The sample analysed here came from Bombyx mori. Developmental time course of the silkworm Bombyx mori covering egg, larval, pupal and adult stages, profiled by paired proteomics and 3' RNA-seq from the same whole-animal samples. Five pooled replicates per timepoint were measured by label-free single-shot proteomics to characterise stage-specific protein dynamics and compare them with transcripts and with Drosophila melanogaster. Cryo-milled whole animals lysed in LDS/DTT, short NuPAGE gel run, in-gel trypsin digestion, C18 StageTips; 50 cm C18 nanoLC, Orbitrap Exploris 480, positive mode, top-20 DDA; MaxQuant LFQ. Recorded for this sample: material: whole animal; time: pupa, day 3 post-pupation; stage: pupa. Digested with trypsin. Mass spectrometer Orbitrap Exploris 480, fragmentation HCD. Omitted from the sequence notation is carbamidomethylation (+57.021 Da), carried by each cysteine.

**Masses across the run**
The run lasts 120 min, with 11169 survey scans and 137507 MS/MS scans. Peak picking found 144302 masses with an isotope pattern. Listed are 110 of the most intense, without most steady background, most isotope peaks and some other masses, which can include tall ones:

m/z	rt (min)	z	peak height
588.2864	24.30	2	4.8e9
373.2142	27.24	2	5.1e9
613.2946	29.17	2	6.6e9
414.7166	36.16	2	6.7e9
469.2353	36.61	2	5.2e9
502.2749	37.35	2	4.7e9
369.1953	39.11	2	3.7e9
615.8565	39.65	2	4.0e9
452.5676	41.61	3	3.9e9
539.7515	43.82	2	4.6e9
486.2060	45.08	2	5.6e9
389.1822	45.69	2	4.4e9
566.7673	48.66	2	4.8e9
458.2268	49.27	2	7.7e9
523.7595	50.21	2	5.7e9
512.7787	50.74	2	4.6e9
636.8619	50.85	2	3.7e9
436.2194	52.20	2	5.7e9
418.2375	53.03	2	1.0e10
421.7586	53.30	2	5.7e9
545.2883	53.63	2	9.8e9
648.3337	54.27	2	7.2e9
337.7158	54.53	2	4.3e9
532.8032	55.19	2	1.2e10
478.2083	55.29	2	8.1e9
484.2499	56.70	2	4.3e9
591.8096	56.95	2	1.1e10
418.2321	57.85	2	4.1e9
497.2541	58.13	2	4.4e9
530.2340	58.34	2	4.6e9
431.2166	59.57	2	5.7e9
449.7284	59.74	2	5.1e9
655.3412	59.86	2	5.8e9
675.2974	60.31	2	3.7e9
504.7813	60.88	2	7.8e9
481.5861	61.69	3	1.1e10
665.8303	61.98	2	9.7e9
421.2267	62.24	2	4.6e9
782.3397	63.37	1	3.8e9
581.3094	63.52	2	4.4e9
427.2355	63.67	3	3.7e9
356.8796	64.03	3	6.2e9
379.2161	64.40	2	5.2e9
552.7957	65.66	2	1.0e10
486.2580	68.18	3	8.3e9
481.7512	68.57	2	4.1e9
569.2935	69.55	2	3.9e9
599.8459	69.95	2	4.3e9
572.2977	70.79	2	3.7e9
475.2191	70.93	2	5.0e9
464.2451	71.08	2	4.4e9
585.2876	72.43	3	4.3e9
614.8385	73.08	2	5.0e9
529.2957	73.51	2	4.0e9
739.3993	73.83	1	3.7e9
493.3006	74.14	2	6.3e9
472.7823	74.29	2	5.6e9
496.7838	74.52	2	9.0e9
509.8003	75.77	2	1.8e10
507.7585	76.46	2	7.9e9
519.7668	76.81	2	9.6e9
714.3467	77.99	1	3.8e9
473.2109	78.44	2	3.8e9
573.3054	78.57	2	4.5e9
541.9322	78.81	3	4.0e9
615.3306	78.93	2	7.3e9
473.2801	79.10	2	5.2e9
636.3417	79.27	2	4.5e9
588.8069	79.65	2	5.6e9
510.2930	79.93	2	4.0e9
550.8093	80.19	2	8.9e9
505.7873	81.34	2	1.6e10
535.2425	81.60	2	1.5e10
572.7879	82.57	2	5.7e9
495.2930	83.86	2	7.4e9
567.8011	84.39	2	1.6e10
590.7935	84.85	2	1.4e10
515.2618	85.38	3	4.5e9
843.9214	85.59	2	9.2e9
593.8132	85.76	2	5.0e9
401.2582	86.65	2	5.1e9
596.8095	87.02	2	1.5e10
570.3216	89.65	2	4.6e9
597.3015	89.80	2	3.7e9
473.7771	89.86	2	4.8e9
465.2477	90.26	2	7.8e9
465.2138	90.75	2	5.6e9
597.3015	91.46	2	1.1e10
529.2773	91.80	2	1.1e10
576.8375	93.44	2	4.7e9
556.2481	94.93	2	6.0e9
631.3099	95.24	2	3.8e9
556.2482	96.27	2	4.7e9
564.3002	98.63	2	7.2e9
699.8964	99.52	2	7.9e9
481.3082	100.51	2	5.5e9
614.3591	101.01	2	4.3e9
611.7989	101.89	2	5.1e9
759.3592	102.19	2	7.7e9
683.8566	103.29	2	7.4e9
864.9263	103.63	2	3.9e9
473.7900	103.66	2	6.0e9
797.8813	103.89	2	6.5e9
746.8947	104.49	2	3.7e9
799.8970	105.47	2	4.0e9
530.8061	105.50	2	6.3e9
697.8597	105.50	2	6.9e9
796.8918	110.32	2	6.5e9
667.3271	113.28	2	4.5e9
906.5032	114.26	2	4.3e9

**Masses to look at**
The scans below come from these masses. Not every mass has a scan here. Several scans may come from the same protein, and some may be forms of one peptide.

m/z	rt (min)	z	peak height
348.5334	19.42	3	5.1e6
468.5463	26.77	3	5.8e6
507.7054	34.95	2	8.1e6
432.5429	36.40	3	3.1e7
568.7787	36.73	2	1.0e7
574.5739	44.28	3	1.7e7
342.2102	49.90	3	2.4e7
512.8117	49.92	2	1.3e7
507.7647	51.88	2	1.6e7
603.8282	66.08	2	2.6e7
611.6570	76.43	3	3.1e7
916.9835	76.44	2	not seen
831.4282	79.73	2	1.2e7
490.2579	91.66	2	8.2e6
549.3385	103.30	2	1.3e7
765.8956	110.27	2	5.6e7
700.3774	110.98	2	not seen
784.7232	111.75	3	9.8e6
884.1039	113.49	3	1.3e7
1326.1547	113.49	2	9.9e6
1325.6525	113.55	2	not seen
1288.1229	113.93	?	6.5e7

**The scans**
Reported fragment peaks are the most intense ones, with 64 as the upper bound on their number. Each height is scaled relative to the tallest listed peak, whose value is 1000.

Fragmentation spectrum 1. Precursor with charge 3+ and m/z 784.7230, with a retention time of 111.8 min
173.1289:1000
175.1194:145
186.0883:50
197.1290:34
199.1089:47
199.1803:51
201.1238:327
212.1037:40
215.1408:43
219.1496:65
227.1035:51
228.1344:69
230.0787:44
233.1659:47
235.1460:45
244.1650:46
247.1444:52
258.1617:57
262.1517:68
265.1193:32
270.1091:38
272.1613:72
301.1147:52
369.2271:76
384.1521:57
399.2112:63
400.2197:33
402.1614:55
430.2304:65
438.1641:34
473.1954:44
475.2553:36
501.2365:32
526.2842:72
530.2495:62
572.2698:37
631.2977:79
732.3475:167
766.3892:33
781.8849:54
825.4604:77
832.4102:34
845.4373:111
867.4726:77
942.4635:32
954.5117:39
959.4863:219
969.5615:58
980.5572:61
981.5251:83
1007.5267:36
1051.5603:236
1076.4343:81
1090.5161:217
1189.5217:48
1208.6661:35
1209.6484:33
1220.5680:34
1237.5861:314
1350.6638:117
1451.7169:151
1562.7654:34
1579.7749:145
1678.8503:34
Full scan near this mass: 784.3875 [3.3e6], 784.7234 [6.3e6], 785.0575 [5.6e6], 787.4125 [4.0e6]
Proposed peptides:
1. SIANDTAVQTLFMNLTTMHSR at M+1 - 99%
From: Hepatocyte growth factor-regulated tyrosine kinase substrate (A0A8R2HTY3)
Annotation:
y1: 175.1194
y2: 262.1517
y3: 399.2112
y4: 530.2495
y5: 631.2977
y6: 732.3475
y7: 845.4373
y9: 1090.5161
y10: 1237.5861
y11: 1350.6638
y12: 1451.7169
y13: 1579.7749
y14: 1678.8503
b2: 201.1238
b3: 272.1613
b5: 501.2365
y10-NH3: 1220.5680
y13-NH3(2+): 781.8849
a2: 173.1289
a3: 244.1650
int(AN): 186.0883
int(TL-H2O): 197.1290
int(TL): 215.1408
int(VQ): 228.1344
int(ND): 230.0787
int(AND): 301.1147
int(TAVQ): 400.2197
int(ANDT): 402.1614
int(NLTT): 430.2304

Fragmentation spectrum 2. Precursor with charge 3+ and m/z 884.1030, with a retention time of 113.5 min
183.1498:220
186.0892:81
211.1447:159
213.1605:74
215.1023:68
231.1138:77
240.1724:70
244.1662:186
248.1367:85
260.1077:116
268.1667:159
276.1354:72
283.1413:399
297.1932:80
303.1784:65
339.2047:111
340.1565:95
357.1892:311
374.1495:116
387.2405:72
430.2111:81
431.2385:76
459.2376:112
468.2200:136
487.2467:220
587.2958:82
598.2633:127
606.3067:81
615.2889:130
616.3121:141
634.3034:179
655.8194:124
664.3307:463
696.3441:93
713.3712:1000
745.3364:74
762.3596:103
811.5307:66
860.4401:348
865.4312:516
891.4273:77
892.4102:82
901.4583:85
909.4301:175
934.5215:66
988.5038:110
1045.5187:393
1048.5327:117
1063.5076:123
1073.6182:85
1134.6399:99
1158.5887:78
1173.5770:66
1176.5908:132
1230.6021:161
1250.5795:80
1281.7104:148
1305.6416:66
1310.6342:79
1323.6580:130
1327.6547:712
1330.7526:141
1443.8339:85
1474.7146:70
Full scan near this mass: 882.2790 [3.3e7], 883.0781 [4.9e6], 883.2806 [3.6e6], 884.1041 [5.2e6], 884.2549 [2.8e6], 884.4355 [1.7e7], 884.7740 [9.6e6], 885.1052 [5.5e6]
Proposed peptides:
1. QFPGQGFFPGLFPGQGQFPGQQQR - 99%
From: Protease inhibitor 1 (692992, Q2F5I4)
Annotation:
y2: 303.1784
y3: 431.2385
y5: 616.3121
y6: 713.3712
y6(2+): 357.1892
y7: 860.4401
y8: 988.5038
y9: 1045.5187
y10: 1173.5770
y10(2+): 587.2958
y11: 1230.6021
y12: 1327.6547
y12(2+): 664.3307
y13: 1474.7146
b2: 276.1354
b4: 430.2111
b6: 615.2889
b7: 762.3596
b8: 909.4301
b10: 1063.5076
b11: 1176.5908
b12: 1323.6580
y6-NH3: 696.3441
y12-NH3: 1310.6342
y12-NH3(2+): 655.8194
b6-NH3: 598.2633
b7-NH3: 745.3364
b8-H2O: 891.4273
b8-NH3: 892.4102
b11-H2O: 1158.5887
b12-H2O: 1305.6416
a2: 248.1367
int(GQ): 186.0892
int(PGL): 268.1667
int(PGQ): 283.1413
int(PGQGQ): 468.2200
int(PGQGFF): 634.3034

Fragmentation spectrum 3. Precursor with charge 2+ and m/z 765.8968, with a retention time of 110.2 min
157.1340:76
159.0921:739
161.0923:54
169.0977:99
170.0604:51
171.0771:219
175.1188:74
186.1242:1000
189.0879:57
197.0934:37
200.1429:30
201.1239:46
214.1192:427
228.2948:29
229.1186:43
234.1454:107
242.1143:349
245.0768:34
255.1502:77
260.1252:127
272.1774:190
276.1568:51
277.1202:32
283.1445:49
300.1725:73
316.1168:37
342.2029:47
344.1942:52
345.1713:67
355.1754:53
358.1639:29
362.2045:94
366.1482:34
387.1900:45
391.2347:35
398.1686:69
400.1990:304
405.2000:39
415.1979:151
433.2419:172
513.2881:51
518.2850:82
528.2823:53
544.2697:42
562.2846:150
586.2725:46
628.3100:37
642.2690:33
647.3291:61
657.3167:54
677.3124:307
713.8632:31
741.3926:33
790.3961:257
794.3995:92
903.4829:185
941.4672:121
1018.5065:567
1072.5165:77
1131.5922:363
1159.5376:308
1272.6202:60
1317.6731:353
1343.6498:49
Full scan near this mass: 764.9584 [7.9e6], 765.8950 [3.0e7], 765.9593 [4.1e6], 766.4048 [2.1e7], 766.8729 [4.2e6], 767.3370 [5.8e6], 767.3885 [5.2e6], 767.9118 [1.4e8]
Proposed peptides:
1. NVWLDLIDEAQSK - 99%
From: PLD phosphodiesterase domain-containing protein (A0A8R2M8F2)
Annotation:
y2: 234.1454
y3: 362.2045
y4: 433.2419
y5: 562.2846
y6: 677.3124
y7: 790.3961
y8: 903.4829
y9: 1018.5065
y10: 1131.5922
y11: 1317.6731
b2: 214.1192
b3: 400.1990
b4: 513.2881
b5: 628.3100
b6: 741.3926
y3-H2O: 344.1942
y5-H2O: 544.2697
y7-NH3(2+): 387.1900
b2-NH3: 197.0934
a2: 186.1242
int(LD-CO): 201.1239
int(LD): 229.1186
int(DE): 245.0768
int(WL-CO): 272.1774
int(WL): 300.1725
int(DEA): 316.1168
int(LDL): 342.2029
int(IDE): 358.1639
int(WLD): 415.1979
int(WLDL): 528.2823
W immonium: 159.0921
Apparently also in the isolation window: STAISMFFELEEK (2+, m/z 766.37): b2 189.0879, b3 260.1252, y2 276.1568, y3 405.2000, y4 518.2850, y5 647.3291, y6 794.3995, y7 941.4672, y9 1159.5376, y10 1272.6202, y11 1343.6498

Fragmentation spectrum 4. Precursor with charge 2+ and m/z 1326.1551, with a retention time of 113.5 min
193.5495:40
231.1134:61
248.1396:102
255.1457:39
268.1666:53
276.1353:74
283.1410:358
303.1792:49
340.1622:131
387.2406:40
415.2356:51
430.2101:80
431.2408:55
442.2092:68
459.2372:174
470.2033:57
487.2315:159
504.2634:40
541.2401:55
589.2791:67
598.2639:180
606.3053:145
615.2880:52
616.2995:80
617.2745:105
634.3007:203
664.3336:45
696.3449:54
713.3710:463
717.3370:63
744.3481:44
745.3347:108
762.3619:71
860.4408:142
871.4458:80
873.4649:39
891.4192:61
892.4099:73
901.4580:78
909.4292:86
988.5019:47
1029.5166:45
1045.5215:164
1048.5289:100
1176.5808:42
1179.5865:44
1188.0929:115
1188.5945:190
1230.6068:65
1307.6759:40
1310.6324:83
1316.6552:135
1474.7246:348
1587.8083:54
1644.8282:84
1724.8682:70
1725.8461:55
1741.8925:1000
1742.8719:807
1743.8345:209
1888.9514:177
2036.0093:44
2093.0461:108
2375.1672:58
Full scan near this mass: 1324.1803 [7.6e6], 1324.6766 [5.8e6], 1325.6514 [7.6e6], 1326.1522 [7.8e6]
Proposed peptides:
1. QFPGQGFFPGLFPGQGQFPGQQQR at M+1 - 99%
From: Protease inhibitor 1 (692992, Q2F5I4)
Annotation:
y2: 303.1792
y3: 431.2408
y6: 713.3710
y7: 860.4408
y8: 988.5019
y9: 1045.5215
y11: 1230.6068
y12(2+): 664.3336
y13: 1474.7246
y14: 1587.8083
y15: 1644.8282
y16: 1741.8925
y16(2+): 871.4458
y17: 1888.9514
y18: 2036.0093
y19: 2093.0461
y22: 2375.1672
y22(2+): 1188.0929
b2: 276.1353
b4: 430.2101
b6: 615.2880
b7: 762.3619
b8: 909.4292
b11: 1176.5808
y6-NH3: 696.3449
y12-NH3: 1310.6324
y16-NH3: 1724.8682
y22-NH3(2+): 1179.5865
b5-NH3: 541.2401
b6-NH3: 598.2639
b7-H2O: 744.3481
b7-NH3: 745.3347
b8-H2O: 891.4192
b8-NH3: 892.4099
a2: 248.1396
prec-H2O(2+): 1316.6552
int(PGL): 268.1666
int(PGQ): 283.1410
int(PGQG): 340.1622
int(FPGL): 415.2356
int(GQQQ): 442.2092
int(PGQGF): 487.2315
int(PGQGFF): 634.3007
y22(2+) 13C: 1188.5945

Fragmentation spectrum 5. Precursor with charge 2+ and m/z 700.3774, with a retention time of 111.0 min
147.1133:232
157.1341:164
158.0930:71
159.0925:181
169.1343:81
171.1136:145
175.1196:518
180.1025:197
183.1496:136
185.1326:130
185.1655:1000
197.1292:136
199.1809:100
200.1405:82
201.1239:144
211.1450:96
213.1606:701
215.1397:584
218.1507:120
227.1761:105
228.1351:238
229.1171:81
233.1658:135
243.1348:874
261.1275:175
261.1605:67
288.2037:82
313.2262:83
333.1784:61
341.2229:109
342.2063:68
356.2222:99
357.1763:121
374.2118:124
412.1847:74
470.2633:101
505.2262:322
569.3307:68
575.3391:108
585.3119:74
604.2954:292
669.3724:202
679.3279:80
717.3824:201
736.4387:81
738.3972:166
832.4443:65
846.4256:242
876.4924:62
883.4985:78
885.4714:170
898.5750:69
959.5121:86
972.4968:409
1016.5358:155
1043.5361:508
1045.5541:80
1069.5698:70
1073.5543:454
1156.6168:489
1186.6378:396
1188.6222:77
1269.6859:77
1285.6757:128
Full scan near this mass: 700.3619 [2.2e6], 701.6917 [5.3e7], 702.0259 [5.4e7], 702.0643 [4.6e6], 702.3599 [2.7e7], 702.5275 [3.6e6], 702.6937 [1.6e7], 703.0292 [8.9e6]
Proposed peptides:
1. IEIASFYWTLR at M+1 - 99%
From: PLD phosphodiesterase domain-containing protein (A0A8R2M8F2)
Annotation:
y1: 175.1196
y2: 288.2037
y4: 575.3391
y5: 738.3972
y6: 885.4714
y7: 972.4968
y8: 1043.5361
y9: 1156.6168
y10: 1285.6757
b2: 243.1348
b3: 356.2222
y1-NH3: 158.0930
a2: 215.1397
W immonium: 159.0925

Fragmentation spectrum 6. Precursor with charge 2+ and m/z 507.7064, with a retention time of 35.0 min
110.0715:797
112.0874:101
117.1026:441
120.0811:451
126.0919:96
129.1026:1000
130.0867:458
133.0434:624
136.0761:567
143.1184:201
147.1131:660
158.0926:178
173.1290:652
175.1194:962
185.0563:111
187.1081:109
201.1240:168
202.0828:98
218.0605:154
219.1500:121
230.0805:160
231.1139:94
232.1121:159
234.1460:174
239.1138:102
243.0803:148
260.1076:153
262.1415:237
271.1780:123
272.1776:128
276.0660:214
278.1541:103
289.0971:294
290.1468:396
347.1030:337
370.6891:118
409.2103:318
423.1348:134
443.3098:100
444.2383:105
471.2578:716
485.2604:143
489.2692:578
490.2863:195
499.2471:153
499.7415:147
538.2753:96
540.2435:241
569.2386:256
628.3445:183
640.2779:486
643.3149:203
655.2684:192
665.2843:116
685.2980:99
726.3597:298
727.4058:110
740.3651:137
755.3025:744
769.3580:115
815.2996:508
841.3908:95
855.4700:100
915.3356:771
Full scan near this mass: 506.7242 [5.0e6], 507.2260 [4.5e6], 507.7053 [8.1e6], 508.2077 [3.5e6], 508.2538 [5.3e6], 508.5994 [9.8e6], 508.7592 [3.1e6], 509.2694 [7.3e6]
Proposed peptides:
1. VCDACFDK - 99%
From: Hepatocyte growth factor-regulated tyrosine kinase substrate (A0A8R2HTY3)
Annotation:
y1: 147.1131
y2: 262.1415
y3: 409.2103
y4: 569.2386
y5: 640.2779
y6: 755.3025
y7: 915.3356
b2: 260.1076
y1-H2O: 129.1026
y1-NH3: 130.0867
a2: 232.1121
int(CDA): 347.1030
int(CFD): 423.1348
F immonium: 120.0811
C(cam) immonium: 133.0434

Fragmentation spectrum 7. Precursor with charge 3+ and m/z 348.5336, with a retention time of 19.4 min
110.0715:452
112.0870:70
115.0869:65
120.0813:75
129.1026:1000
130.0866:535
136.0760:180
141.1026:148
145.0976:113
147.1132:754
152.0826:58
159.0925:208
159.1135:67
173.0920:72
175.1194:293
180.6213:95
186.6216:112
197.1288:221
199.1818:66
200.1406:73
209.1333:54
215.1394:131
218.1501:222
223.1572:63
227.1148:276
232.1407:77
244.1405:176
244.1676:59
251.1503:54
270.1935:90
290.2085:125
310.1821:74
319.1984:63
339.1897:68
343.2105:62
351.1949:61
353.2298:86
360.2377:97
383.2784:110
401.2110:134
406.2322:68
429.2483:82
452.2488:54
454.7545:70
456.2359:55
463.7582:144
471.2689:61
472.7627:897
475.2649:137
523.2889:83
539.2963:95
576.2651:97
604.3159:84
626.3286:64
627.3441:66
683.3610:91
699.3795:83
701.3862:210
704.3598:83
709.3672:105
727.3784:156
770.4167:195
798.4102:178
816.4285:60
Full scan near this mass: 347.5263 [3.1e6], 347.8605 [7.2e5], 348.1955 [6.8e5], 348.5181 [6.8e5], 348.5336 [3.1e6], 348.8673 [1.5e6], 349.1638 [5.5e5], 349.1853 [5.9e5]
Proposed peptides:
1. VSRPPTSTAK - 99%
From: Hepatocyte growth factor-regulated tyrosine kinase substrate (A0A8R2HTY3)
Annotation:
y1: 147.1132
y2: 218.1501
y3: 319.1984
y4: 406.2322
y7: 701.3862
y7(2+): 351.1949
y8(2+): 429.2483
y9(2+): 472.7627
b3: 343.2105
y1-H2O: 129.1026
y1-NH3: 130.0866
y2-H2O: 200.1406
y9-H2O(2+): 463.7582
a2: 159.1135
R-NH3 immonium: 112.0870

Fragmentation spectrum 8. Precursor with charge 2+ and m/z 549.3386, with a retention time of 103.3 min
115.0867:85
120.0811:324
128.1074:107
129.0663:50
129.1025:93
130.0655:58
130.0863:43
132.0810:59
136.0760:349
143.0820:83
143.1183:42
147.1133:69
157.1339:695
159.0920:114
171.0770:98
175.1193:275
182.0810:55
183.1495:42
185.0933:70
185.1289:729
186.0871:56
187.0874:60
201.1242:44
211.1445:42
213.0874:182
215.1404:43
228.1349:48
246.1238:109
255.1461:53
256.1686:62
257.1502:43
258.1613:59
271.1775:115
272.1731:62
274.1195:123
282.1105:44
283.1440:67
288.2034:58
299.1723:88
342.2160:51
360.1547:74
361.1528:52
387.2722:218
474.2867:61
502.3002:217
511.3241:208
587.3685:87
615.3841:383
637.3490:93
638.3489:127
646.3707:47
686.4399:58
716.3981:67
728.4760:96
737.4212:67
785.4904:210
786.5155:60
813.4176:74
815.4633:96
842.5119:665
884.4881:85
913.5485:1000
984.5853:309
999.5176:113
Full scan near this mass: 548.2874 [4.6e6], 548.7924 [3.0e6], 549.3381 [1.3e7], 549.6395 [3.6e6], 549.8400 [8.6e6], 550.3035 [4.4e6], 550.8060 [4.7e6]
Proposed peptides:
1. LAAGGLLDVLR - 99%
From: Rap-GAP domain-containing protein (A0A8R2M2V0)
Annotation:
y1: 175.1193
y2: 288.2034
y3: 387.2722
y4: 502.3002
y5: 615.3841
y7: 785.4904
y8: 842.5119
y9: 913.5485
y10: 984.5853
b2: 185.1289
b3: 256.1686
y2-NH3: 271.1775
a2: 157.1339
int(AA-CO): 115.0867
int(AG): 129.0663
int(AA): 143.0820
int(AGG): 186.0871
int(GGL): 228.1349
int(AGGL): 299.1723

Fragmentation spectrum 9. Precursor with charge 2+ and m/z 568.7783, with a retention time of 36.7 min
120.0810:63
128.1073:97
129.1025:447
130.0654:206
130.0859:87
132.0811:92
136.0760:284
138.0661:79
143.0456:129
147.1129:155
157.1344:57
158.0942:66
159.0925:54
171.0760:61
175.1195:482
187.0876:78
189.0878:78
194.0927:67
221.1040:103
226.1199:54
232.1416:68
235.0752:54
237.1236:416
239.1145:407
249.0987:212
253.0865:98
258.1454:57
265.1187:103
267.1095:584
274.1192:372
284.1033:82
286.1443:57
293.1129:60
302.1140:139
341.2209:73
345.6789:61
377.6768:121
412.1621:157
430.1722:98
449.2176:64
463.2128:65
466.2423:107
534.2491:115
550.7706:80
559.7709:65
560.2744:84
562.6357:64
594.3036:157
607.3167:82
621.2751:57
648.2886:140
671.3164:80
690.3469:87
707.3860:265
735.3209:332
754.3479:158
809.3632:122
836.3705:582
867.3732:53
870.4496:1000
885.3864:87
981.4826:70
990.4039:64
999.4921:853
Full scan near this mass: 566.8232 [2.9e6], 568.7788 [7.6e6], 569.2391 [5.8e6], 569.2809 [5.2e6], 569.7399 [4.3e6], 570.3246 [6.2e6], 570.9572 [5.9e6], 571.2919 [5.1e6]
Proposed peptides:
1. HEYLQYQR - 99%
From: Hepatocyte growth factor-regulated tyrosine kinase substrate (A0A8R2HTY3)
Annotation:
y1: 175.1195
y3: 466.2423
y4: 594.3036
y5: 707.3860
y6: 870.4496
y7: 999.4921
b2: 267.1095
b3: 430.1722
b5: 671.3164
y1-NH3: 158.0942
y3-NH3: 449.2176
y5-NH3(2+): 345.6789
y7-H2O: 981.4826
b2-H2O: 249.0987
b3-H2O: 412.1621
a2: 239.1145
prec-H2O(2+): 559.7709
int(EY-CO): 265.1187
int(EY): 293.1129
Y immonium: 136.0760
prec-H2O(2+) 13C: 560.2744

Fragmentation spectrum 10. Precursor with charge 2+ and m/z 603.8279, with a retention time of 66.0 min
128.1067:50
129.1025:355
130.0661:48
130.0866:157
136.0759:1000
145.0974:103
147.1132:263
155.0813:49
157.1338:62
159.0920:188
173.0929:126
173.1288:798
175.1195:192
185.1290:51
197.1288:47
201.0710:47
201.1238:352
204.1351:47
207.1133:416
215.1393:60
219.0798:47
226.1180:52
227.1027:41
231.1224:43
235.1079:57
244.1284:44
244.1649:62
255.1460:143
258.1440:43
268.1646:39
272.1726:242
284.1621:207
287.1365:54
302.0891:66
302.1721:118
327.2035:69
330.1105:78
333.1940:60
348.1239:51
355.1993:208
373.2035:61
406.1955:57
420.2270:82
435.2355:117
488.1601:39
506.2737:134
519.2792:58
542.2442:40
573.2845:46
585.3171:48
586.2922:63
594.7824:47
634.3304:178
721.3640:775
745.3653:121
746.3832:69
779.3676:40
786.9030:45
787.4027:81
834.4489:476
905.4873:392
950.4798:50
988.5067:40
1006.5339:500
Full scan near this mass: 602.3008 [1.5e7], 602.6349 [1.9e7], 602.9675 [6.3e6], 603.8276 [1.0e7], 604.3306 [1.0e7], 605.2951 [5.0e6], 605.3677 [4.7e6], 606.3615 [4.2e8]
Proposed peptides:
1. SLTALSQAYPR - 99%
From: PLD phosphodiesterase domain-containing protein (A0A8R2M8F2)
Annotation:
y1: 175.1195
y2: 272.1726
y3: 435.2355
y4: 506.2737
y5: 634.3304
y6: 721.3640
y7: 834.4489
y8: 905.4873
y9: 1006.5339
b2: 201.1238
b3: 302.1721
y2-NH3: 255.1460
b3-H2O: 284.1621
b4-H2O: 355.1993
a2: 173.1288
int(TA-CO): 145.0974
int(TA-H2O): 155.0813
int(AL-CO): 157.1338
int(TA): 173.0929
int(AL): 185.1290
int(LT-H2O): 197.1288
int(AY-CO): 207.1133
int(LT): 215.1393
int(AY): 235.1079
int(SQA): 287.1365
Y immonium: 136.0759

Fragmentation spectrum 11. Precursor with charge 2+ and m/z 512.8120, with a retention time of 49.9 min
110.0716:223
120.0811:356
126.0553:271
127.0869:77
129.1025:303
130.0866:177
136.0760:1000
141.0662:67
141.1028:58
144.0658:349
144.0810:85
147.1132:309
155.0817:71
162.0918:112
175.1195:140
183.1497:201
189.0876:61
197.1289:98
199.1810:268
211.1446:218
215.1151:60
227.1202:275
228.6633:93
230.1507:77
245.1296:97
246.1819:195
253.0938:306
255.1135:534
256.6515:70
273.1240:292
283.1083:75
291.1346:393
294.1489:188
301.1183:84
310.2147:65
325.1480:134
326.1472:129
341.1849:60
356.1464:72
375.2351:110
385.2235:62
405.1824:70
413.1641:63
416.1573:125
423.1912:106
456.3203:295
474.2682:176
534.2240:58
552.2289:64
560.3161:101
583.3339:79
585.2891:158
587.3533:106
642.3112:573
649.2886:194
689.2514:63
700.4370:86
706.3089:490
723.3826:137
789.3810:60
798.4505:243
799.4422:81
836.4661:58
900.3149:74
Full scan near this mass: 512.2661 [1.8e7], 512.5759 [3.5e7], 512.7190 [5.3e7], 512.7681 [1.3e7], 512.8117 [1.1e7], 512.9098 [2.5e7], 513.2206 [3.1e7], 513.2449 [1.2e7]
Proposed peptides:
1. LLGSGVLHTK - 70%
From: PLD phosphodiesterase domain-containing protein (A0A8R2M8F2), if the peptide is right
Annotation:
y1: 147.1132
y3: 385.2235
y8: 798.4505
y1-H2O: 129.1025
y1-NH3: 130.0866
y2-H2O: 230.1507
a2: 199.1810
H immonium: 110.0716

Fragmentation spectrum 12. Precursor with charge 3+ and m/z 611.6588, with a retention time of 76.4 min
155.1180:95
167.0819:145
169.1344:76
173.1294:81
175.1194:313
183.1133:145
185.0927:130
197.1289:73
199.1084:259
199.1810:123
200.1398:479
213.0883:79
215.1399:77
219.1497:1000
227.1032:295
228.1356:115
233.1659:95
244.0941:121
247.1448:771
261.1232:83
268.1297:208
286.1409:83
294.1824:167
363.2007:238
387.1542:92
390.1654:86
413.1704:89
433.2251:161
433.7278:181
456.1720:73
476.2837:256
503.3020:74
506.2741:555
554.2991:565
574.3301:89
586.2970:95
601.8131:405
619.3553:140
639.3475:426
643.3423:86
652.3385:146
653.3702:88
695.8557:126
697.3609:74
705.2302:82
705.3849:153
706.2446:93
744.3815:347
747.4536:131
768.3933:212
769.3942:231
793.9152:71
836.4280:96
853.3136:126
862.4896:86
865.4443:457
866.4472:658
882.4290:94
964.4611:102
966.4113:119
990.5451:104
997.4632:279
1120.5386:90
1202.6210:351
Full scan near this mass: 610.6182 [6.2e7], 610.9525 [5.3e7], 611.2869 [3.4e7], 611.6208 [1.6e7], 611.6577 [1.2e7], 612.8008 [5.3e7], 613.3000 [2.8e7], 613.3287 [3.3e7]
Proposed peptides:
1. FVVPSTPDQDKIPYAR - 99%
From: PLD phosphodiesterase domain-containing protein (A0A8R2M8F2)
Annotation:
y1: 175.1194
y4: 506.2741
y5: 619.3553
y6: 747.4536
y7: 862.4896
y8: 990.5451
y10: 1202.6210
y10(2+): 601.8131
y11(2+): 652.3385
y12(2+): 695.8557
y13(2+): 744.3815
y14(2+): 793.9152
b2: 247.1448
a2: 219.1497
int(PST-H2O): 268.1297
int(PST): 286.1409
int(PDQD): 456.1720

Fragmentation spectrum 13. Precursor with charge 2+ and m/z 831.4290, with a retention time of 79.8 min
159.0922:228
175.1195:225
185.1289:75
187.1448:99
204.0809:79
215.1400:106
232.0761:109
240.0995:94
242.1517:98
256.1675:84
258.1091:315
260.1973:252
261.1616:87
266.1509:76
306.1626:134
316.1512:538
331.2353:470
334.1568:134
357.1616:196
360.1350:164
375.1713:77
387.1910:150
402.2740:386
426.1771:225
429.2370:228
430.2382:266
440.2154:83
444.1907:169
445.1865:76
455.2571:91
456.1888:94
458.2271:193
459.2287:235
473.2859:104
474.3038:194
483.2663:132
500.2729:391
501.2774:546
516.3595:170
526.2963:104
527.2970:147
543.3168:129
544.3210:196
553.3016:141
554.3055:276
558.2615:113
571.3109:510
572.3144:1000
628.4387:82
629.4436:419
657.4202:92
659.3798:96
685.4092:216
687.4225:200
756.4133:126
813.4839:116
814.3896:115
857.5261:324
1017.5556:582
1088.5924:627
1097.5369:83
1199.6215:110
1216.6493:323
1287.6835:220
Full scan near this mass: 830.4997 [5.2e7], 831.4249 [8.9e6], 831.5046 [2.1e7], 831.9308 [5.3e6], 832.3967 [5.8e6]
Proposed peptides:
1. LTCAQACGINVSVLR - 99%
From: Protease inhibitor 1 (692992, Q2F5I4)
Annotation:
y1: 175.1195
y4: 474.3038
y6: 687.4225
y8: 857.5261
y9: 1017.5556
y10: 1088.5924
y11: 1216.6493
y12: 1287.6835
b2: 215.1400
b3: 375.1713
y9-H2O(2+): 500.2729
y11-NH3: 1199.6215
b3-H2O: 357.1616
a2: 187.1448
int(CAQ): 360.1350
int(CGIN): 445.1865

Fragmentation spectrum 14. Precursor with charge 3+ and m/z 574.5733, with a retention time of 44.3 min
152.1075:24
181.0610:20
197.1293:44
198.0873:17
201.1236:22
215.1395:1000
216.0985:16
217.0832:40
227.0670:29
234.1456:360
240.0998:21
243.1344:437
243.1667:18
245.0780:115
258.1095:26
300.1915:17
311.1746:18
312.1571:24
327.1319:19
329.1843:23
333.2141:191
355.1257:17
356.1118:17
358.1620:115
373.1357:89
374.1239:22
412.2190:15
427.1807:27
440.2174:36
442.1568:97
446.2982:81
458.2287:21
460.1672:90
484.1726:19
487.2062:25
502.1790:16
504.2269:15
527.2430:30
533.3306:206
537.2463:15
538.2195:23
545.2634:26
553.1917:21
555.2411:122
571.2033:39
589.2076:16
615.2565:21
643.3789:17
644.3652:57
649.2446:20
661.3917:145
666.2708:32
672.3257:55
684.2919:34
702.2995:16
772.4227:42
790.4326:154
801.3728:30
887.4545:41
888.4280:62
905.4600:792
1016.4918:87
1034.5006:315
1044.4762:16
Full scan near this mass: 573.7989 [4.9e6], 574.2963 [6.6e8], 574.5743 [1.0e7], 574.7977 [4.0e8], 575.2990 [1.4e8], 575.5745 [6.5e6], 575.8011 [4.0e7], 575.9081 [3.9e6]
Proposed peptides: unidentified
Seems to contain ions of: LEDEQSLVSK (2+, m/z 574.30): y2 234.1456, b2 243.1344, y3 333.2141, b3 358.1620, y4 446.2982, b4 487.2062, y5 533.3306, y6 661.3917, y7 790.4326, y8 905.4600, y9 1034.5006

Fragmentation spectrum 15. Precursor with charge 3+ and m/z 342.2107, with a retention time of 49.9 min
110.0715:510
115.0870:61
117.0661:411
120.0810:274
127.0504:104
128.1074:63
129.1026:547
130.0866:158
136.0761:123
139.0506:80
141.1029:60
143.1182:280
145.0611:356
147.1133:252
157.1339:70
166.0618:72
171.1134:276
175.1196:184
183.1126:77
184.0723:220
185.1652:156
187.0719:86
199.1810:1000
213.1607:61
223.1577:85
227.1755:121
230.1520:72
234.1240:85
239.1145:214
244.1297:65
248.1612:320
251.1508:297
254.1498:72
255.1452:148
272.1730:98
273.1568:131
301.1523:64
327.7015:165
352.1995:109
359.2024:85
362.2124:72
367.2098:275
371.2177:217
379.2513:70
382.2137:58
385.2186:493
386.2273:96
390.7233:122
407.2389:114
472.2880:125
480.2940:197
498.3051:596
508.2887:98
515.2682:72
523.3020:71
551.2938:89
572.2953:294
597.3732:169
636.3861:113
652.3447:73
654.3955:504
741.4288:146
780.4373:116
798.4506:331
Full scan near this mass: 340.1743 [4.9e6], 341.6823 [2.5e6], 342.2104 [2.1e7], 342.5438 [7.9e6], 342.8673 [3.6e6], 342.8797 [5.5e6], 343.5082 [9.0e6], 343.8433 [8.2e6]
Proposed peptides:
1. LLGSGVLHTK - 99%
From: PLD phosphodiesterase domain-containing protein (A0A8R2M8F2)
Annotation:
y1: 147.1133
y2: 248.1612
y3: 385.2186
y4: 498.3051
y5: 597.3732
y6: 654.3955
y6(2+): 327.7015
y7: 741.4288
y7(2+): 371.2177
y8: 798.4506
b2: 227.1755
y1-H2O: 129.1026
y1-NH3: 130.0866
y2-H2O: 230.1520
y3-H2O: 367.2098
y4-H2O: 480.2940
y6-H2O: 636.3861
y7-H2O(2+): 362.2124
y8-H2O: 780.4373
y8-H2O(2+): 390.7233
a2: 199.1810
int(GS-CO): 117.0661
int(GS-H2O): 127.0504
int(LG-CO): 143.1182
int(GS): 145.0611
int(LG): 171.1134
int(VL-CO): 185.1652
int(VL): 213.1607
int(LH-CO): 223.1577
int(HT): 239.1145
int(SGV): 244.1297
int(LH): 251.1508
int(GSGV): 301.1523
int(LHT): 352.1995
int(GVLH): 407.2389
H immonium: 110.0715

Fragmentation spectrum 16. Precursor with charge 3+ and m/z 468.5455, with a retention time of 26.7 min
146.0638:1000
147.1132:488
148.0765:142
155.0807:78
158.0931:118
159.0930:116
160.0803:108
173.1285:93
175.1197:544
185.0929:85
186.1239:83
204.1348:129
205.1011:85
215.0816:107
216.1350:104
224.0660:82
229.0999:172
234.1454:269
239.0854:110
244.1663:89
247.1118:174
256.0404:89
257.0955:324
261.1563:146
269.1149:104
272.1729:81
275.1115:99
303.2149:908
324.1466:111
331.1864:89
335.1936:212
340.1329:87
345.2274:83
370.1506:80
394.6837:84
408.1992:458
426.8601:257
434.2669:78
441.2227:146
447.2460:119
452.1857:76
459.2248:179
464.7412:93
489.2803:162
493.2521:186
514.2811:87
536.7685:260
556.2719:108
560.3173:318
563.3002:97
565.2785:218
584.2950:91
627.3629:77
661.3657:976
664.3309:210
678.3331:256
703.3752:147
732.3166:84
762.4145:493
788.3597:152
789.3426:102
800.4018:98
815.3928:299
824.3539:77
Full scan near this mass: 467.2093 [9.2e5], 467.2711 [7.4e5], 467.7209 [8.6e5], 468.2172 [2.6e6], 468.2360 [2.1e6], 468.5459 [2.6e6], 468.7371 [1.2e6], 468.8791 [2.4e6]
Proposed peptides:
1. NCGSGIHDEVTSK - 99%
From: Hepatocyte growth factor-regulated tyrosine kinase substrate (A0A8R2HTY3)
Annotation:
y1: 147.1132
y2: 234.1454
y3: 335.1936
y4: 434.2669
y5: 563.3002
y6: 678.3331
y7: 815.3928
y7(2+): 408.1992
y8(2+): 464.7412
y9(2+): 493.2521
y10(2+): 536.7685
y11(2+): 565.2785
y2-H2O: 216.1350
y3-H2O(2+): 159.0930
y11-H2O(2+): 556.2719

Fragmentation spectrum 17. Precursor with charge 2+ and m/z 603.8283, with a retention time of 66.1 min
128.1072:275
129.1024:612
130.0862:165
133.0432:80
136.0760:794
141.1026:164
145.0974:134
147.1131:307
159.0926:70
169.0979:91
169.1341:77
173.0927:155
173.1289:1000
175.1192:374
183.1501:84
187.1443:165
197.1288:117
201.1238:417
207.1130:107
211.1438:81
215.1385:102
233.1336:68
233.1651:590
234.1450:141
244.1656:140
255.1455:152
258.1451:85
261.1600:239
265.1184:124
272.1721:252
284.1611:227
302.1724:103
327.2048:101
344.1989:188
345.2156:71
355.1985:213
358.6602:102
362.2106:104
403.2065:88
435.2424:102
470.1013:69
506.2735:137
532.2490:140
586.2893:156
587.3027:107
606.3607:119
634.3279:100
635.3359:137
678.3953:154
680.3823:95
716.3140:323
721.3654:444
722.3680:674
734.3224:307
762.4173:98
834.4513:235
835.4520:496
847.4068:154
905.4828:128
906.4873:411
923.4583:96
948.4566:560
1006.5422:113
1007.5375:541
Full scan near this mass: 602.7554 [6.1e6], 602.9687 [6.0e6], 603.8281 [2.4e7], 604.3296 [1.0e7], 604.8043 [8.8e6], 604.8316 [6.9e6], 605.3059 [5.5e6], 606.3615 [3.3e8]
Same precursor as scan 10 and at about the same time. The peaks in common include that scan's y1, y2, y4, y5, y6, y7, y8 and y9.
Proposed peptides:
1. SLTALSQAYPR - 99%
From: PLD phosphodiesterase domain-containing protein (A0A8R2M8F2)
Annotation:
y1: 175.1192
y2: 272.1721
y4: 506.2735
y5: 634.3279
y6: 721.3654
y7: 834.4513
y8: 905.4828
y9: 1006.5422
b2: 201.1238
b3: 302.1724
y2-NH3: 255.1455
b3-H2O: 284.1611
b4-H2O: 355.1985
a2: 173.1289
Y immonium: 136.0760

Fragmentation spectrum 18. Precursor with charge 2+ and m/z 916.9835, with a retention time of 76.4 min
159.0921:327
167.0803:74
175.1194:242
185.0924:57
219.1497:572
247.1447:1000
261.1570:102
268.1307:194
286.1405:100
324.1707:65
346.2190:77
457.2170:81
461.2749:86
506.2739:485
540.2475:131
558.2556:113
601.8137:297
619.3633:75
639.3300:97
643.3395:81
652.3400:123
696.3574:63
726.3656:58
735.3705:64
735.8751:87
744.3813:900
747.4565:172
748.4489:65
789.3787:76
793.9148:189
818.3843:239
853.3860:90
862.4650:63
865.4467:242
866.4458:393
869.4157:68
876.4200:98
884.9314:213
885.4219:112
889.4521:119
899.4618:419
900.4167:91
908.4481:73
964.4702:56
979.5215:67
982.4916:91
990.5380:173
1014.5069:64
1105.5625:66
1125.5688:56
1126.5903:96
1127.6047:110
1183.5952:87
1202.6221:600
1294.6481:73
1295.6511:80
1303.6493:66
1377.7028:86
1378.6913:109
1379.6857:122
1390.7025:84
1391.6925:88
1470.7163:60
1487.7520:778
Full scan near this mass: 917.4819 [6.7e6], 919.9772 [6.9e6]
The same neutral mass as scan 12, in a different charge state and at about the same time. Recurring here: that scan's y5, y6, y8, y10, y10(2+), y11(2+), y13(2+) and y14(2+).
Proposed peptides:
1. FVVPSTPDQDKIPYAR - 99%
From: PLD phosphodiesterase domain-containing protein (A0A8R2M8F2)
Annotation:
y1: 175.1194
y4: 506.2739
y5: 619.3633
y6: 747.4565
y8: 990.5380
y9: 1105.5625
y10: 1202.6221
y10(2+): 601.8137
y11(2+): 652.3400
y12: 1390.7025
y13: 1487.7520
y13(2+): 744.3813
y14(2+): 793.9148
b2: 247.1447
y11-H2O(2+): 643.3395
y13-NH3: 1470.7163
y13-H2O(2+): 735.3705
y13-NH3(2+): 735.8751
a2: 219.1497
int(PS-H2O): 167.0803
int(PS): 185.0924
int(PST-H2O): 268.1307
int(PST): 286.1405

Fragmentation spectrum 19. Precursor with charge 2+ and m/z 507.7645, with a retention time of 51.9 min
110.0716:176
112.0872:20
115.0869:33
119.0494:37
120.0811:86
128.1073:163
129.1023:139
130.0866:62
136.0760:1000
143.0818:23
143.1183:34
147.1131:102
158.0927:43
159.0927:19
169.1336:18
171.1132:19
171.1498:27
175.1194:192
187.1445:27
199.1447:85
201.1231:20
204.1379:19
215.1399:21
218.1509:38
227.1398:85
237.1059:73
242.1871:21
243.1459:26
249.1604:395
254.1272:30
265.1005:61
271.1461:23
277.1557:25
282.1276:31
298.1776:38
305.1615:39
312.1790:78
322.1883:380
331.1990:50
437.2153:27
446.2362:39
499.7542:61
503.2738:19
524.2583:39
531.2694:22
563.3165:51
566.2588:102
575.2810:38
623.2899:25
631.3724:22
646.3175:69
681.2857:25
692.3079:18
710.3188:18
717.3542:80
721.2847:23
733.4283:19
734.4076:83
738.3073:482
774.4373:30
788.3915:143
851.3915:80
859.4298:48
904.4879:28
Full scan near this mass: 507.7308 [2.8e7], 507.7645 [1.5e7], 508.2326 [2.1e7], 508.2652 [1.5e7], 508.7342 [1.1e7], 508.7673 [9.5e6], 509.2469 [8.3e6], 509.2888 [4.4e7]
Proposed peptides:
1. (ac)-LAAAAEAAER - 90%
From: Hepatocyte growth factor-regulated tyrosine kinase substrate (A0A8R2HTY3)
Annotation:
y1: 175.1194
y4: 446.2362
y5: 575.2810
y6: 646.3175
y7: 717.3542
y8: 788.3915
y9: 859.4298
b2: 227.1398
b3: 298.1776
y1-NH3: 158.0927
a1: 128.1073
a2: 199.1447
R-NH3 immonium: 112.0872

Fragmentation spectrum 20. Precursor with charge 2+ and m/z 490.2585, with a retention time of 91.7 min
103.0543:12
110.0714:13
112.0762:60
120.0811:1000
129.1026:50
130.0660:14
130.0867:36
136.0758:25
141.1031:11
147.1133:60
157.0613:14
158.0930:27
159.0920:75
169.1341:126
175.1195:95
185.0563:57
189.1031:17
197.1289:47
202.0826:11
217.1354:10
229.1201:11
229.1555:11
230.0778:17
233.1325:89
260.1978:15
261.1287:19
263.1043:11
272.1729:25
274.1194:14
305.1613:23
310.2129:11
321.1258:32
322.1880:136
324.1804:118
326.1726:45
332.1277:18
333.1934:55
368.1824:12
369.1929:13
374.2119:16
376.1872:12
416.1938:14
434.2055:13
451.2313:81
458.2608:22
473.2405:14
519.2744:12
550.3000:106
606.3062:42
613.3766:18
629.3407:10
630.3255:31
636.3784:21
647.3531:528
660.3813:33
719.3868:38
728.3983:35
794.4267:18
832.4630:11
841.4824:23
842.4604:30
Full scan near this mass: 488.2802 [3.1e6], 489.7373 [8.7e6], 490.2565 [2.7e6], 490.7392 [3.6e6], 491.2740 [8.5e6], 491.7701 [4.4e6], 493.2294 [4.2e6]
Proposed peptides:
1. M(ox)LISWWK - 90%
From: PLD phosphodiesterase domain-containing protein (A0A8R2M8F2)
Annotation:
y1: 147.1133
y2: 333.1934
y3: 519.2744
y4: 606.3062
y5: 719.3868
b2: 261.1287
b3: 374.2119
y1-H2O: 129.1026
y1-NH3: 130.0867
b2-CH4SO: 197.1289
b3-CH4SO: 310.2129
a2: 233.1325
prec-CH4SO(2+): 458.2608
W immonium: 159.0920

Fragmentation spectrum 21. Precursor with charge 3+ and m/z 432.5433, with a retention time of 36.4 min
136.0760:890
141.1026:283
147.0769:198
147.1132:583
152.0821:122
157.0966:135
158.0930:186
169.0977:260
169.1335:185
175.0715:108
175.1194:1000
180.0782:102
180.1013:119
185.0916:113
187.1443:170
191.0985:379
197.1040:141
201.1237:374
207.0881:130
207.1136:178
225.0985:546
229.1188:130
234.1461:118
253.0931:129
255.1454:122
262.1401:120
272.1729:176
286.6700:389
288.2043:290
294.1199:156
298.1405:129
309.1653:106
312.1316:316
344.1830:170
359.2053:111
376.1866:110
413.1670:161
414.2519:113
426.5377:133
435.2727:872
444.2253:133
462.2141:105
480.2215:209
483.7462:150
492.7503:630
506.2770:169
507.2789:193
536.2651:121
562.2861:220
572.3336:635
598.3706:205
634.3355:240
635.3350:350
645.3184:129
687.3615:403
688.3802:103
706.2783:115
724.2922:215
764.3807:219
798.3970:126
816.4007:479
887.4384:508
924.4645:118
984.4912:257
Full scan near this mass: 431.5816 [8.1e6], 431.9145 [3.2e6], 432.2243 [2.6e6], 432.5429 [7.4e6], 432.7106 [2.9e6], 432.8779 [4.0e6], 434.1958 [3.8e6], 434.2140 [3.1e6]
Proposed peptides:
1. HSSPAEDHFLR - 99%
From: PLD phosphodiesterase domain-containing protein (A0A8R2M8F2)
Annotation:
y1: 175.1194
y2: 288.2043
y3: 435.2727
y4: 572.3336
y4(2+): 286.6700
y5: 687.3615
y5(2+): 344.1830
y6: 816.4007
y7: 887.4384
y7(2+): 444.2253
y8: 984.4912
y8(2+): 492.7503
y9(2+): 536.2651
b2: 225.0985
b3: 312.1316
b5: 480.2215
b7: 724.2922
y1-NH3: 158.0930
y6-H2O: 798.3970
y8-H2O(2+): 483.7462
b2-H2O: 207.0881
b3-H2O: 294.1199
b5-H2O: 462.2141
b7-H2O: 706.2783
a2: 197.1040
prec-H2O(3+): 426.5377
int(PA-CO): 141.1026
int(SS-CO): 147.0769
int(SP-CO): 157.0966
int(PA): 169.0977
int(SS): 175.0715
int(SP): 185.0916
int(DH): 253.0931
int(PAE): 298.1405
int(PAED): 413.1670

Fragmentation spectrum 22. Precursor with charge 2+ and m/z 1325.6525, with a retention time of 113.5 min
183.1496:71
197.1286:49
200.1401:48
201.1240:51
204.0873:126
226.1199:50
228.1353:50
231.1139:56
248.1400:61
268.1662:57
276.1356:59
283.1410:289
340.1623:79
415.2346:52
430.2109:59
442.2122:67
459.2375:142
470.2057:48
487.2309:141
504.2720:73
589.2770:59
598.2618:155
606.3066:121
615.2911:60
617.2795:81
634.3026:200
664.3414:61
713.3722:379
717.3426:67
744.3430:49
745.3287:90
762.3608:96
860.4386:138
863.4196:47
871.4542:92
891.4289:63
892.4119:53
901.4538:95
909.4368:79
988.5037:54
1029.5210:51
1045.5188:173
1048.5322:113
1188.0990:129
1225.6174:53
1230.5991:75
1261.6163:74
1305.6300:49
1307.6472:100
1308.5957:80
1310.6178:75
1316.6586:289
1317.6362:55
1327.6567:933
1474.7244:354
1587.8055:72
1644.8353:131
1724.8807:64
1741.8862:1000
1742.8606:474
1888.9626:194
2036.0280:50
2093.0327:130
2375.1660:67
Same neutral mass as scan 2, at another charge and at about the same time. Shared peaks include scan 2's y6, y7, y8, y9, y11, y12, y12(2+) and y13.
Proposed peptides:
1. QFPGQGFFPGLFPGQGQFPGQQQR - 99%
From: Protease inhibitor 1 (692992, Q2F5I4)
Annotation:
y6: 713.3722
y7: 860.4386
y8: 988.5037
y9: 1045.5188
y11: 1230.5991
y12: 1327.6567
y12(2+): 664.3414
y13: 1474.7244
y14: 1587.8055
y15: 1644.8353
y16: 1741.8862
y16(2+): 871.4542
y17: 1888.9626
y18: 2036.0280
y19: 2093.0327
y22: 2375.1660
y22(2+): 1188.0990
y23(2+): 1261.6163
b2: 276.1356
b4: 430.2109
b6: 615.2911
b7: 762.3608
b8: 909.4368
y12-NH3: 1310.6178
y16-NH3: 1724.8807
b6-NH3: 598.2618
b7-H2O: 744.3430
b7-NH3: 745.3287
b8-H2O: 891.4289
b8-NH3: 892.4119
b12-H2O: 1305.6300
a2: 248.1400
prec-H2O(2+): 1316.6586
int(PGL): 268.1662
int(PGQ): 283.1410
int(PGQG): 340.1623
int(FPGL): 415.2346
int(PGQGF): 487.2309
int(PGQGFF): 634.3026

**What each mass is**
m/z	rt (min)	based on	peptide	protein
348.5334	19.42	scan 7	VSRPPTSTAK	Hepatocyte growth factor-regulated tyrosine kinase substrate (A0A8R2HTY3)
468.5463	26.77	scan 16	NCGSGIHDEVTSK	Hepatocyte growth factor-regulated tyrosine kinase substrate (A0A8R2HTY3)
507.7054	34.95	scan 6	VCDACFDK	Hepatocyte growth factor-regulated tyrosine kinase substrate (A0A8R2HTY3)
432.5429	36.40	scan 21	HSSPAEDHFLR	PLD phosphodiesterase domain-containing protein (A0A8R2M8F2)
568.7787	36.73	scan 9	HEYLQYQR	Hepatocyte growth factor-regulated tyrosine kinase substrate (A0A8R2HTY3)
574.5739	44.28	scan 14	not assigned	-
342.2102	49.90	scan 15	LLGSGVLHTK	PLD phosphodiesterase domain-containing protein (A0A8R2M8F2)
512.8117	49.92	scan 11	LLGSGVLHTK (uncertain)	PLD phosphodiesterase domain-containing protein (A0A8R2M8F2), if the peptide is right
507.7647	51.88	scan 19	(ac)-LAAAAEAAER	Hepatocyte growth factor-regulated tyrosine kinase substrate (A0A8R2HTY3)
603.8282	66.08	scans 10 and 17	SLTALSQAYPR	PLD phosphodiesterase domain-containing protein (A0A8R2M8F2)
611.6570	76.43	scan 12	FVVPSTPDQDKIPYAR	PLD phosphodiesterase domain-containing protein (A0A8R2M8F2)
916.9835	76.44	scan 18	FVVPSTPDQDKIPYAR	PLD phosphodiesterase domain-containing protein (A0A8R2M8F2)
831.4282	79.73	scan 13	LTCAQACGINVSVLR	Protease inhibitor 1 (Q2F5I4)
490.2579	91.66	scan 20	M(ox)LISWWK	PLD phosphodiesterase domain-containing protein (A0A8R2M8F2)
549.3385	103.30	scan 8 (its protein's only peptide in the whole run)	LAAGGLLDVLR	Rap-GAP domain-containing protein (A0A8R2M2V0) (rests on one peptide)
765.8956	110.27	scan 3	NVWLDLIDEAQSK	PLD phosphodiesterase domain-containing protein (A0A8R2M8F2)
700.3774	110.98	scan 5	IEIASFYWTLR at M+1	PLD phosphodiesterase domain-containing protein (A0A8R2M8F2)
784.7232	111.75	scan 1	SIANDTAVQTLFMNLTTMHSR at M+1	Hepatocyte growth factor-regulated tyrosine kinase substrate (A0A8R2HTY3)
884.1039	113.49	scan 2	QFPGQGFFPGLFPGQGQFPGQQQR	Protease inhibitor 1 (Q2F5I4)
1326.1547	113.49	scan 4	QFPGQGFFPGLFPGQGQFPGQQQR at M+1	Protease inhibitor 1 (Q2F5I4)
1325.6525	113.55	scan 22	QFPGQGFFPGLFPGQGQFPGQQQR	Protease inhibitor 1 (Q2F5I4)
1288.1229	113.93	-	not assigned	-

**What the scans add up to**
- Scans 1, 6, 7, 9, 16 and 19: 6 peptides of Hepatocyte growth factor-regulated tyrosine kinase substrate (A0A8R2HTY3). These scans cover residues 73-85, 210-227, 401-421, 464-473 and 491-498 of its 954 residues.
- Scans 2, 4, 13 and 22: 2 peptides of Protease inhibitor 1 (692992, Q2F5I4). These scans cover residues 49-72 and 121-135 of its 148 residues.
- Scans 3, 5, 10, 12, 15, 17, 18, 20 and 21: 7 peptides of PLD phosphodiesterase domain-containing protein (A0A8R2M8F2). These scans cover residues 206-229, 295-304, 463-491 and 499-514 of its 588 residues. Scan 11 may belong here too.